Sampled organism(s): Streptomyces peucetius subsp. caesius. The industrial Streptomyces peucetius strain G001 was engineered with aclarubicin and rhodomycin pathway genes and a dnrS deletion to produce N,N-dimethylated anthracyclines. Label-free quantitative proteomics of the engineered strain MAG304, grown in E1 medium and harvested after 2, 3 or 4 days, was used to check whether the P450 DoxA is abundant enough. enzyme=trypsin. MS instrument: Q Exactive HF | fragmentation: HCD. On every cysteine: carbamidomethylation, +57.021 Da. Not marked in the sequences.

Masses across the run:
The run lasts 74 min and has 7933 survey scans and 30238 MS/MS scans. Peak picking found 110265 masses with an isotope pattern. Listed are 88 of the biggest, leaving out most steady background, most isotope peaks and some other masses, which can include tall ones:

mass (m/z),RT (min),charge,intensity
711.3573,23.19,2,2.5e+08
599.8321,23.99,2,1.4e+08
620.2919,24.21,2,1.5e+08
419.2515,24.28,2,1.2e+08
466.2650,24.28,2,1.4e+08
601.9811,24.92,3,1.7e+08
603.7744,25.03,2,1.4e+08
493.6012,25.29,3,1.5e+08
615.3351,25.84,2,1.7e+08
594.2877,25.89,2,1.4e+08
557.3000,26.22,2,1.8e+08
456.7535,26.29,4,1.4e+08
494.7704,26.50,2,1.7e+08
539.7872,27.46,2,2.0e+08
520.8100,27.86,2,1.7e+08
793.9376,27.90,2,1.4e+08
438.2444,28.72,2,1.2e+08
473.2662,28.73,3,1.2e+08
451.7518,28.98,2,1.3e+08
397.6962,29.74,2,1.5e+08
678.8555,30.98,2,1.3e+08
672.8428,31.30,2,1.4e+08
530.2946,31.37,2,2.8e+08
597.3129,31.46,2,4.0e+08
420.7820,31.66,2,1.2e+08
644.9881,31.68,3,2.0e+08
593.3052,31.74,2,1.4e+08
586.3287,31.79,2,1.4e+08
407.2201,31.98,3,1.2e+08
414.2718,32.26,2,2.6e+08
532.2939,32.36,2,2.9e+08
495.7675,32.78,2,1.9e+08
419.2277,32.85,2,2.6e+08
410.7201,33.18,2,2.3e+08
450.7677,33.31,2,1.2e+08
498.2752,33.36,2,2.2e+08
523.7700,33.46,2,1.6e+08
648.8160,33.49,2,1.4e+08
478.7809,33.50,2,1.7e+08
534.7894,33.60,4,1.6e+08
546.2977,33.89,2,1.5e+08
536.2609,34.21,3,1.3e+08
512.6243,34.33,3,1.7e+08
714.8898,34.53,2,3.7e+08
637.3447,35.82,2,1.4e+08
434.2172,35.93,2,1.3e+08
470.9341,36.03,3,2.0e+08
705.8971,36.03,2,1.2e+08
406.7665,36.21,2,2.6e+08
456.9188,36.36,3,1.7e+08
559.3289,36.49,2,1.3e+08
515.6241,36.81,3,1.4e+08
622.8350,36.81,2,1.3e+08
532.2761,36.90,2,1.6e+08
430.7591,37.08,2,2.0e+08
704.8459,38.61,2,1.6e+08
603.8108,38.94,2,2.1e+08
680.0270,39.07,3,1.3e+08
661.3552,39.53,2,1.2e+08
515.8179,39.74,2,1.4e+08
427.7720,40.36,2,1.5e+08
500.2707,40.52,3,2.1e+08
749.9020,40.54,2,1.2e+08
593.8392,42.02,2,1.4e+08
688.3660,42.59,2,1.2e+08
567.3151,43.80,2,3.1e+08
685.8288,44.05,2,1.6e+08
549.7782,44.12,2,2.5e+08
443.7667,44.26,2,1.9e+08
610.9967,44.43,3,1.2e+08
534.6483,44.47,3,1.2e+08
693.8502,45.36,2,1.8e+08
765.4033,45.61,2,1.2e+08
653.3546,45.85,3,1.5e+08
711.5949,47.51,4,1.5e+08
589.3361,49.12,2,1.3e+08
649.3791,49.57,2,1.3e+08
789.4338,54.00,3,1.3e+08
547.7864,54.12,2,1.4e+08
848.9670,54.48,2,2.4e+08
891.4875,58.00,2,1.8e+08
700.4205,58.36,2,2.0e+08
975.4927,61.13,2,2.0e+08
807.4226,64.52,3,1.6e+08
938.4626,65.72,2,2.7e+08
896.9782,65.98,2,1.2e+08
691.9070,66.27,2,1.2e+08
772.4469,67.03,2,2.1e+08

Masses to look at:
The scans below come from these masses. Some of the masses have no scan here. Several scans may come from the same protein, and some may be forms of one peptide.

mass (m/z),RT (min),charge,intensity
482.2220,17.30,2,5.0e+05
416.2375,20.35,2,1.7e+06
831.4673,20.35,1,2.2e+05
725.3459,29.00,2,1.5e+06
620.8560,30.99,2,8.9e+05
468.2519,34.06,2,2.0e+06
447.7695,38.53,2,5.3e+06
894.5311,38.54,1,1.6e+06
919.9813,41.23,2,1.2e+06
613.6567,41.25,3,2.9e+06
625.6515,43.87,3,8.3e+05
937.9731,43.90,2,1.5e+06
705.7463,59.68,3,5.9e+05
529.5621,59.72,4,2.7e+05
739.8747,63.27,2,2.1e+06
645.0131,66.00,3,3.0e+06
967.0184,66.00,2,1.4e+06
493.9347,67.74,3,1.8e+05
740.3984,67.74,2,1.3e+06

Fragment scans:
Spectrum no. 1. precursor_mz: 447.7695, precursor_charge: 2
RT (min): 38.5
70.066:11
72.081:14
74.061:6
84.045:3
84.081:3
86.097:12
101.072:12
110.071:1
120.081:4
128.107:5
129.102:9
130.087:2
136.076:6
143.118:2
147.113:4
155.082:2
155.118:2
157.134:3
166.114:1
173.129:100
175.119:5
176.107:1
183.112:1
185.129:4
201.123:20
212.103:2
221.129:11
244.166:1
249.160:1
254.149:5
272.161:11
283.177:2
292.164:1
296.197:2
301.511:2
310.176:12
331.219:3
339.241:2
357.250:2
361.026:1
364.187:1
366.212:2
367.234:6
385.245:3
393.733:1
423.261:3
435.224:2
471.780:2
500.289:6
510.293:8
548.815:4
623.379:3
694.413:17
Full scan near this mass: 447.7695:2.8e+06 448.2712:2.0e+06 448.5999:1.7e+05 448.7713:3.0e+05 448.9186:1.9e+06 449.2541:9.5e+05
Fragment ions:
mz,ion
147.113,y1 +K
310.176,y2 +Y
423.261,y3 +L
510.293,y4 +S
623.379,y5 +I
694.413,y6 +A
201.123,b2 +TV
272.161,b3 +A
385.245,b4 +I
129.102,y1-H2O
130.087,y1-NH3
292.164,y2-H2O
183.112,b2-H2O
254.149,b3-H2O
367.234,b4-H2O
74.061,a1
173.129,a2
244.166,a3
357.250,a4
157.134,internal AI-CO
185.129,internal AI
364.187,internal SLY
72.081,Imm-V
84.081,Imm-K-NH3
86.097,Imm-L/I
136.076,Imm-Y
Hits:
- TVAISLYK (high)

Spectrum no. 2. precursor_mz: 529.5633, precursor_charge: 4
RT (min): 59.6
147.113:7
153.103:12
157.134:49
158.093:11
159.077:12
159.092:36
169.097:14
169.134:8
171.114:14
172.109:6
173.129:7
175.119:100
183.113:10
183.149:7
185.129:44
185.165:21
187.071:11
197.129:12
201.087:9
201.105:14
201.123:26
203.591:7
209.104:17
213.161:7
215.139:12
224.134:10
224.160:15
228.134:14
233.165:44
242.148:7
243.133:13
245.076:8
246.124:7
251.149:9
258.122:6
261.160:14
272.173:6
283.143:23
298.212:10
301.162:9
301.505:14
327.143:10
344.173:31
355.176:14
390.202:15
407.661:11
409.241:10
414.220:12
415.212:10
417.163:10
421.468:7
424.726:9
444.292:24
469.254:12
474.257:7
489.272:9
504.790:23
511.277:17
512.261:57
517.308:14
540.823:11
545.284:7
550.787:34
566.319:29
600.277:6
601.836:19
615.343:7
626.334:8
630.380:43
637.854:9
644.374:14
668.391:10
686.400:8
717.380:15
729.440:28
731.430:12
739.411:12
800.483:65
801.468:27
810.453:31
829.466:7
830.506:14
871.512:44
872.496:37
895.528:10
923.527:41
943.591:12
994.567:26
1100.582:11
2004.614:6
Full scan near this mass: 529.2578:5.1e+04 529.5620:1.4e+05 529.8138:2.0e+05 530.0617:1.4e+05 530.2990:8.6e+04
Fragment ions:
mz,ion
175.119,y1 +R
444.292,y4 +GLV
630.380,y5 +W
729.440,y6 +V
800.483,y7 +A
871.512,y8 +A
504.790,y9 2+ +H
644.374,y18 3+
185.129,b2 +LA
298.212,b3 +L
923.527,b9
158.093,y1-NH3
157.134,a2
242.148,internal AAV
159.092,Imm-W
Hits:
- LALVTRPGDLAHAAVWGLVR (high)

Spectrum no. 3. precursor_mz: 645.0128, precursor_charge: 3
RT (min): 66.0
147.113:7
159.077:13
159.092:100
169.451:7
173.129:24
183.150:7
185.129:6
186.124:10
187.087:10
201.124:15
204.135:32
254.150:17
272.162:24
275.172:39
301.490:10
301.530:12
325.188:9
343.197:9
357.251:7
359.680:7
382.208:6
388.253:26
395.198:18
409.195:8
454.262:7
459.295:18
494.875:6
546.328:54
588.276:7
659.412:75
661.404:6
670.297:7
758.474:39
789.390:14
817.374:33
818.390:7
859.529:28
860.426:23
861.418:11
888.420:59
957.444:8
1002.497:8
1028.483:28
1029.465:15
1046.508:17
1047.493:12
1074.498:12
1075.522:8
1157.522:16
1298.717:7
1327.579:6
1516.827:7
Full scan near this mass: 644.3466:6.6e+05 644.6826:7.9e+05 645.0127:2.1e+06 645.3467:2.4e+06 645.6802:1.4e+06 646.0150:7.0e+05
Fragment ions:
mz,ion
147.113,y1 +K
204.135,y2 +G
275.172,y3 +A
388.253,y4 +L
459.295,y5 +A
546.328,y6 +S
659.412,y7 +L
758.474,y8 +V
859.529,y9 +T
817.374,b7
409.195,b7 2+
888.420,b8 +A
1074.498,b9 +W
588.276,b10 2+ +T
186.124,y2-H2O
1157.522,b10-H2O
789.390,a7
860.426,a8
1046.508,a9
159.077,internal SA
173.129,internal TV-CO
185.129,internal AL
201.124,internal TV
254.150,internal LSA-H2O
272.162,internal LSA
343.197,internal SALA
159.092,Imm-W
Hits:
- APERDTFAWTVLSALAGK (high)

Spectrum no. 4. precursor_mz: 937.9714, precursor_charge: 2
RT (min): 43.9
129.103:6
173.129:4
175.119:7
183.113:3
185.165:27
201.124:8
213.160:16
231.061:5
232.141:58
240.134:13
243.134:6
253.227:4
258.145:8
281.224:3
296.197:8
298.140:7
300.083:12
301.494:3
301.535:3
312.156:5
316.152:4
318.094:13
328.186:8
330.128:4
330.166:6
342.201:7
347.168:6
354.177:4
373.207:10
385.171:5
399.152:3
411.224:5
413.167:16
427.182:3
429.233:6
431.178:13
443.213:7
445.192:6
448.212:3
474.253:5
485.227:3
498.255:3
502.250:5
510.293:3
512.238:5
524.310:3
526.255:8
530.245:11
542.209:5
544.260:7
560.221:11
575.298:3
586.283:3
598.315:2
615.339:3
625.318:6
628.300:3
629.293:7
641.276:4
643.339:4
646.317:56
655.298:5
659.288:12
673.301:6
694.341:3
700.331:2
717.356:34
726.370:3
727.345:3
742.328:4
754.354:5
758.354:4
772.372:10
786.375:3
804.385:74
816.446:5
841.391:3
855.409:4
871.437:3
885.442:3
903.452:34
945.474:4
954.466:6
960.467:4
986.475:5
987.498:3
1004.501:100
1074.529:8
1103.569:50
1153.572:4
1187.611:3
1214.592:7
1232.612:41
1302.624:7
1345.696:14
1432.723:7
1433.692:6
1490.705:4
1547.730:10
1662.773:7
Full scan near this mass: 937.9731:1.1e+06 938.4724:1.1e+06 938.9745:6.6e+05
Fragment ions:
mz,ion
175.119,y1 +R
232.141,y2 +G
347.168,y3 +D
448.212,y4 +T
646.317,y6 +PT
717.356,y7 +A
804.385,y8 +S
903.452,y9 +V
1004.501,y10 +T
1103.569,y11 +V
1232.612,y12 +E
1345.696,y13 +L
1432.723,y14 +S
1662.773,y16 +DD
213.160,b2 +LV
328.186,b3 +D
443.213,b4 +D
530.245,b5 +S
772.372,b7 +LE
871.437,b8 +V
628.300,y6-H2O
629.293,y6-NH3
700.331,y7-NH3
786.375,y8-H2O
885.442,y9-H2O
1214.592,y12-H2O
512.238,b5-H2O
625.318,b6-H2O
754.354,b7-H2O
185.165,a2
502.250,a5
173.129,internal SL-CO
183.113,internal SL-H2O
201.124,internal SL
231.061,internal DD
240.134,internal VSA-H2O
243.134,internal LE
258.145,internal VSA
298.140,internal DSL-H2O
300.083,internal DDS-H2O
312.156,internal SLE-H2O
316.152,internal DSL
318.094,internal DDS
330.128,internal VDD
330.166,internal SLE
342.201,internal LEV
429.233,internal SLEV
431.178,internal DDSL
445.192,internal DSLE
Hits:
- LVDDSLEVTVSAPTTDGR (high)

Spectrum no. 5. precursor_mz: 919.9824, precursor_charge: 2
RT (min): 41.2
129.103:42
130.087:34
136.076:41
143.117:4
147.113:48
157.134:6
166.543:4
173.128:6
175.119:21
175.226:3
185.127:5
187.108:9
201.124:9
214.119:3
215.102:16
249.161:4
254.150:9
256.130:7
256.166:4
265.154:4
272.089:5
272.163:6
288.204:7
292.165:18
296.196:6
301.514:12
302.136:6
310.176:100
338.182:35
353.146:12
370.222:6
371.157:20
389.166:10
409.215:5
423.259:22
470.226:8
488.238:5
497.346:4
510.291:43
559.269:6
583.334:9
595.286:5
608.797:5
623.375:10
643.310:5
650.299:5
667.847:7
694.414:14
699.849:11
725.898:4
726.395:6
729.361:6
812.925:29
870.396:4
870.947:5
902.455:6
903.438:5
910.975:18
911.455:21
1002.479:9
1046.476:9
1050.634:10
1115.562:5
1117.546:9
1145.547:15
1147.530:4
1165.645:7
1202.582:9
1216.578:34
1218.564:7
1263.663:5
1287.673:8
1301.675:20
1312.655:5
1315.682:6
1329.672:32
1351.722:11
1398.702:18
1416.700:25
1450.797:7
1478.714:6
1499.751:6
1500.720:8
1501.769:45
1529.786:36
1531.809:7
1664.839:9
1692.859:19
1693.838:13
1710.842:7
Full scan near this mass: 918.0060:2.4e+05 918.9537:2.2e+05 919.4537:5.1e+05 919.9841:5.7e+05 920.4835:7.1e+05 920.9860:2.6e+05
Against scan 1, this peptide measures about 944.43 Da heavier. Recurring here: scan 1's y1, y2, y3, y4, y5 and y6. Moved by the same mass: scan 1's b2 to 1145.547 (b11 here), b3 to 1216.578 (b12 here), b4 to 1329.672 (b13 here).
Fragment ions:
mz,ion
147.113,y1 +K
310.176,y2 +Y
423.259,y3 +L
510.291,y4 +S
623.375,y5 +I
694.414,y6 +A
1050.634,y9 +RTV
1165.645,y10 +D
583.334,y10 2+
1351.722,y12 +AD
1450.797,y13 +V
725.898,y13 2+
812.925,y15 2+ +SS
215.102,b2 +VD
302.136,b3 +S
389.166,b4 +S
488.238,b5 +V
559.269,b6 +A
1046.476,b10
1145.547,b11 +V
1216.578,b12 +A
608.797,b12 2+
1329.672,b13 +I
1416.700,b14 +S
1529.786,b15 +L
1692.859,b16 +Y
129.103,y1-H2O
130.087,y1-NH3
292.165,y2-H2O
1263.663,y11-NH3
667.847,y12-NH3 2+
371.157,b4-H2O
470.226,b5-H2O
1312.655,b13-NH3
1398.702,b14-H2O
699.849,b14-H2O 2+
187.108,a2
1117.546,a11
1301.675,a13
910.975,parent-H2O 2+
911.455,parent-NH3 2+
157.134,internal AI-CO
173.128,internal TV-CO
185.127,internal AI
201.124,internal TV
254.150,internal TVA-H2O
272.163,internal TVA
136.076,Imm-Y
726.395,y13 2+ M+1
Hits:
- VDSSVADDRTVAISLYK (high)

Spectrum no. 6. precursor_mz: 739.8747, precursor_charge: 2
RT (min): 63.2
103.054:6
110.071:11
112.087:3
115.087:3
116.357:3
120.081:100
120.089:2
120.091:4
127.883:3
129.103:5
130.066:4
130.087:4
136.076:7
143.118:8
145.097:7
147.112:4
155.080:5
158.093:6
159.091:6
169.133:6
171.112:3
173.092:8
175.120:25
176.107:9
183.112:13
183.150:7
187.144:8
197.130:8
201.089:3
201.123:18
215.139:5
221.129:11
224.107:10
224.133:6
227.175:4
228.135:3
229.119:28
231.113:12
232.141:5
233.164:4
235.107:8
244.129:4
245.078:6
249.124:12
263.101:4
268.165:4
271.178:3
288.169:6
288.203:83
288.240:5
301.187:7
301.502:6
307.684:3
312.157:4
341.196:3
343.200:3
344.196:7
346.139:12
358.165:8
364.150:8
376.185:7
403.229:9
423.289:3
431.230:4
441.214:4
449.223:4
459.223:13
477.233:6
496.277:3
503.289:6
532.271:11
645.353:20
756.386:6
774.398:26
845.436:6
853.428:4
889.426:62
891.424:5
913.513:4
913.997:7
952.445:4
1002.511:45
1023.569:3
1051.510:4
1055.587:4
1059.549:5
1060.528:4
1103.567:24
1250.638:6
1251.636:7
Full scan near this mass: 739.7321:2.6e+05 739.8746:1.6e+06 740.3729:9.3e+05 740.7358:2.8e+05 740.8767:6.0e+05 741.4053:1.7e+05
Fragment ions:
mz,ion
175.120,y1 +R
288.203,y2 +L
403.229,y3 +D
532.271,y4 +E
645.353,y5 +I
774.398,y6 +E
889.426,y7 +D
1002.511,y8 +L
1103.567,y9 +T
1250.638,y10 +F
229.119,b2 +LD
376.185,b3 +F
477.233,b4 +T
158.093,y1-NH3
271.178,y2-NH3
756.386,y6-H2O
459.223,b4-H2O
201.123,a2
187.144,internal TL-CO
197.130,internal TL-H2O
215.139,internal TL
221.129,internal FT-CO
231.113,internal FT-H2O
235.107,internal DF-CO
245.078,internal DE
249.124,internal FT
263.101,internal DF
346.139,internal DFT-H2O
364.150,internal DFT
112.087,Imm-R-NH3
120.081,Imm-F
1251.636,y10 M+1
Hits:
- LDFTLDEIEDLR (high)

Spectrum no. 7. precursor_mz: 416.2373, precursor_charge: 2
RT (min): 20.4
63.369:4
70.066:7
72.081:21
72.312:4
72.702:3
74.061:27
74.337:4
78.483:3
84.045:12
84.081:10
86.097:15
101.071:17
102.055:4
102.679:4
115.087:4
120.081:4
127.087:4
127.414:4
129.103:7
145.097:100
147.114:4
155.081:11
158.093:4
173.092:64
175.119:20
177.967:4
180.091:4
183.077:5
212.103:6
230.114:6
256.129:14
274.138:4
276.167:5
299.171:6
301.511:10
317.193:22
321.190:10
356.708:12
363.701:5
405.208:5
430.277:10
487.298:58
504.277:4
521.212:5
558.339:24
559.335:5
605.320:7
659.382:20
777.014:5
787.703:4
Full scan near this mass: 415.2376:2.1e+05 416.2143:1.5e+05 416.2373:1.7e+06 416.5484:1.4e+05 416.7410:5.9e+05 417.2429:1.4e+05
Fragment ions:
mz,ion
175.119,y1 +R
317.193,y3 +AA
430.277,y4 +L
487.298,y5 +G
558.339,y6 +A
659.382,y7 +T
173.092,b2 +TA
274.138,b3 +T
158.093,y1-NH3
321.190,y7-H2O 2+
356.708,y8-H2O 2+
155.081,b2-H2O
256.129,b3-H2O
74.061,a1
145.097,a2
212.103,internal TAG-H2O
230.114,internal TAG
86.097,Imm-L/I
Hits:
- TATAGLAAR (high)

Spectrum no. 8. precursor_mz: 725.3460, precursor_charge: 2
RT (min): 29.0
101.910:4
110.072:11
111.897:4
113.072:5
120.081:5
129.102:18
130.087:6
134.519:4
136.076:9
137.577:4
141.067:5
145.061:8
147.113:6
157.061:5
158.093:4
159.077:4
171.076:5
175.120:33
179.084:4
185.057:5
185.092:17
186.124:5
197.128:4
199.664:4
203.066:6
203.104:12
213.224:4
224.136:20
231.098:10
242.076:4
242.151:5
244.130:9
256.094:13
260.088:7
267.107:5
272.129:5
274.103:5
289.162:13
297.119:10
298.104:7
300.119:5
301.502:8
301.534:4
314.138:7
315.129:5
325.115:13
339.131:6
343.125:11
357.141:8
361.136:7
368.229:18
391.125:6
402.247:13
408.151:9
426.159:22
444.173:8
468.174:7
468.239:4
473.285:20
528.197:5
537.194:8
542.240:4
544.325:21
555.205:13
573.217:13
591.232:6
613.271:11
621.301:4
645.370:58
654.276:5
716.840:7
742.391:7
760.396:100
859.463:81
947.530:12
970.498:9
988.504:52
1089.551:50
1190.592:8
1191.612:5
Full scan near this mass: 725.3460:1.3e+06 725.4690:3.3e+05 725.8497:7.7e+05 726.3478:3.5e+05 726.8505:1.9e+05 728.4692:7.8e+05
Fragment ions:
mz,ion
175.120,y1 +R
289.162,y2 +N
402.247,y3 +L
473.285,y4 +A
544.325,y5 +A
645.370,y6 +T
760.396,y7 +D
859.463,y8 +V
988.504,y9 +E
1089.551,y10 +T
1190.592,y11 +T
203.066,b2 +SN(+0.98)
260.088,b3 +G
361.136,b4 +T
591.232,b6 +TE
158.093,y1-NH3
742.391,y7-H2O
970.498,y9-H2O
185.057,b2-H2O
242.076,b3-H2O
343.125,b4-H2O
444.173,b5-H2O
573.217,b6-H2O
716.840,parent-NH3 2+
141.067,internal GT-H2O
159.077,internal GT
185.092,internal TT-H2O
203.104,internal TT
231.098,internal TE
244.130,internal TAA
256.094,internal N(+0.98)GT-H2O
274.103,internal N(+0.98)GT
Hits:
- SN(+0.98)GTTEVDTAALNR (high)

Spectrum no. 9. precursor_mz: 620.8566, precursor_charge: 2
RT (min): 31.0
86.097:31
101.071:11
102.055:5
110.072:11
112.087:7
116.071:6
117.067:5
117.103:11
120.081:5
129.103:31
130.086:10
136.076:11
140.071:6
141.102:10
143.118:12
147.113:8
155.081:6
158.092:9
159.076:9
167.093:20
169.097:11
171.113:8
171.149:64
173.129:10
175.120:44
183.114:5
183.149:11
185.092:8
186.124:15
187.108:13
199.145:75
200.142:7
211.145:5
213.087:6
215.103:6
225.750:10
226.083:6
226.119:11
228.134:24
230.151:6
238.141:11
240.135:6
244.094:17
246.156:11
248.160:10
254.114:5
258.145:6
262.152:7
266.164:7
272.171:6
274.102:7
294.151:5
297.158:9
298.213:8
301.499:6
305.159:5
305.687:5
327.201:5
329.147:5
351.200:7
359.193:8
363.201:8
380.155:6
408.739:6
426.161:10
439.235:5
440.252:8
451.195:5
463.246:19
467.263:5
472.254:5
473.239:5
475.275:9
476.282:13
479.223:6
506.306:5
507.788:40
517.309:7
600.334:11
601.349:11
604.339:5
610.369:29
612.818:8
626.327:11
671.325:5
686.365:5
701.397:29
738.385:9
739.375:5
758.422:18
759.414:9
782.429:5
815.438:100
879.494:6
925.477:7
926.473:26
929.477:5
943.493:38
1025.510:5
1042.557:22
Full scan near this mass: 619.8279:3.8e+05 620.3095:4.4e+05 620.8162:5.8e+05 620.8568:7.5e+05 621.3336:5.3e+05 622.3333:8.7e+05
Fragment ions:
mz,ion
175.120,y1 +R
262.152,y2 +S
363.201,y3 +T
476.282,y4 +L
604.339,y6 +GA
701.397,y7 +P
351.200,y7 2+
758.422,y8 +G
815.438,y9 +G
943.493,y10 +Q
472.254,y10 2+
1042.557,y11 +V
199.145,b2 +VV
298.213,b3 +V
158.092,y1-NH3
925.477,y10-H2O
926.473,y10-NH3
463.246,y10-H2O 2+
171.149,a2
155.081,internal GP
200.142,internal VQ-CO
226.119,internal PGA
228.134,internal VQ
327.201,internal VVQ
440.252,internal PGALT
86.097,Imm-L/I
101.071,Imm-Q
112.087,Imm-R-NH3
Hits:
- VVVQGGPGALTSR (high)

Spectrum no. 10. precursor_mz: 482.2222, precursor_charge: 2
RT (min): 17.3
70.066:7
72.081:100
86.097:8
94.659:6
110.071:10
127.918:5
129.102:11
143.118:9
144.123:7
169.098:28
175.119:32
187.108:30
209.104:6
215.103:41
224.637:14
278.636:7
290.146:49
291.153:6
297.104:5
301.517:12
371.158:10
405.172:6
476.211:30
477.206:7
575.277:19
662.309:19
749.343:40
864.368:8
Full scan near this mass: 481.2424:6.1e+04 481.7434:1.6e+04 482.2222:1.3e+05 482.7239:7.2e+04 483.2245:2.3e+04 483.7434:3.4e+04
Compared with scan 5, the neutral mass is about 875.52 Da lighter. Shared peaks include that scan's b2. Shifted by that mass: scan 5's y9 to 175.119 (y1 here), y12 to 476.211 (y4 here), y13 to 575.277 (y5 here).
Fragment ions:
mz,ion
175.119,y1 +R
290.146,y2 +D
405.172,y3 +D
476.211,y4 +A
575.277,y5 +V
662.309,y6 +S
749.343,y7 +S
864.368,y8 +D
215.103,b2 +VD
371.158,b4-H2O
187.108,a2
72.081,Imm-V
Hits:
- VDSSVADDR (high)

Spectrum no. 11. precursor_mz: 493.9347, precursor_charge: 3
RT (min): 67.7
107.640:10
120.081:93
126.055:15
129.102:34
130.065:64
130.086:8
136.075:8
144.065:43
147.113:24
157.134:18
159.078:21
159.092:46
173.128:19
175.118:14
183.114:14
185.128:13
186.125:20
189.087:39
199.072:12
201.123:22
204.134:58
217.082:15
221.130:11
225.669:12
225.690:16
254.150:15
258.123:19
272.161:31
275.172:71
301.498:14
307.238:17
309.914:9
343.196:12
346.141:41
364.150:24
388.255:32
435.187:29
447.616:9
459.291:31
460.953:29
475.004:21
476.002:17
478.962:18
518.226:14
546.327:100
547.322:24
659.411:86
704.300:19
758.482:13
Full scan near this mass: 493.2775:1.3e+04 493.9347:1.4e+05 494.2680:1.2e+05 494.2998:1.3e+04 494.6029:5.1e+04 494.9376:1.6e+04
Relative to scan 3, this peptide measures about 453.23 Da lighter. Recurring here: that scan's y1, y2, y3, y4, y5, y6, y7 and y8. Shifted by that mass: scan 3's b8 to 435.187 (b4 here).
Fragment ions:
mz,ion
147.113,y1 +K
204.134,y2 +G
275.172,y3 +A
388.255,y4 +L
459.291,y5 +A
546.327,y6 +S
659.411,y7 +L
758.482,y8 +V
217.082,b2 +DT
364.150,b3 +F
435.187,b4 +A
129.102,y1-H2O
130.086,y1-NH3
186.125,y2-H2O
199.072,b2-H2O
346.141,b3-H2O
704.300,b6-H2O
189.087,a2
157.134,internal AL-CO
159.078,internal SA
173.128,internal TV-CO
183.114,internal TV-H2O
185.128,internal AL
201.123,internal TV
254.150,internal LSA-H2O
258.123,internal AW
272.161,internal LSA
343.196,internal SALA
120.081,Imm-F
159.092,Imm-W
Hits:
- DTFAWTVLSALAGK (high)

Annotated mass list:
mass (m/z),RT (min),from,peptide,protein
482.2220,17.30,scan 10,VDSSVADDR,Anti-sigma regulatory factor (A0ABY6IDR0)
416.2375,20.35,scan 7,TATAGLAAR,Anti-sigma regulatory factor (A0ABY6IDR0)
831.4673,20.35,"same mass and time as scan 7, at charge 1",TATAGLAAR,Anti-sigma regulatory factor (A0ABY6IDR0)
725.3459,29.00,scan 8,SN(+0.98)GTTEVDTAALNR,histidine kinase (A0ABY6IFS0)
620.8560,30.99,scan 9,VVVQGGPGALTSR,-
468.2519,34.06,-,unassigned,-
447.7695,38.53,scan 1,TVAISLYK,Anti-sigma regulatory factor (A0ABY6IDR0)
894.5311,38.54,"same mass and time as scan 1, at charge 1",TVAISLYK,Anti-sigma regulatory factor (A0ABY6IDR0)
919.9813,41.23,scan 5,VDSSVADDRTVAISLYK,Anti-sigma regulatory factor (A0ABY6IDR0)
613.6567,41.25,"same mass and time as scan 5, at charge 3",VDSSVADDRTVAISLYK,Anti-sigma regulatory factor (A0ABY6IDR0)
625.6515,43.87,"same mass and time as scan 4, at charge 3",LVDDSLEVTVSAPTTDGR,Anti-sigma regulatory factor (A0ABY6IDR0)
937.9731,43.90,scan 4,LVDDSLEVTVSAPTTDGR,Anti-sigma regulatory factor (A0ABY6IDR0)
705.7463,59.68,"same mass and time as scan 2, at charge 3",LALVTRPGDLAHAAVWGLVR,-
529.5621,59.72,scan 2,LALVTRPGDLAHAAVWGLVR,-
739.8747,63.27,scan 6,LDFTLDEIEDLR,Anti-sigma regulatory factor (A0ABY6IDR0)
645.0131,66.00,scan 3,APERDTFAWTVLSALAGK,Anti-sigma regulatory factor (A0ABY6IDR0)
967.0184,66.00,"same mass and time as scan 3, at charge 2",APERDTFAWTVLSALAGK,Anti-sigma regulatory factor (A0ABY6IDR0)
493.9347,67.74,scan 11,DTFAWTVLSALAGK,Anti-sigma regulatory factor (A0ABY6IDR0)
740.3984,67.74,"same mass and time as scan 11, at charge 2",DTFAWTVLSALAGK,Anti-sigma regulatory factor (A0ABY6IDR0)

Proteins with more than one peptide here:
- Scans 1, 3, 4, 5, 6, 7, 10 and 11: 8 peptides of Anti-sigma regulatory factor (OGH68_24530, A0ABY6IDR0). These scans cover residues 30-50 and 76-128 of its 137 residues.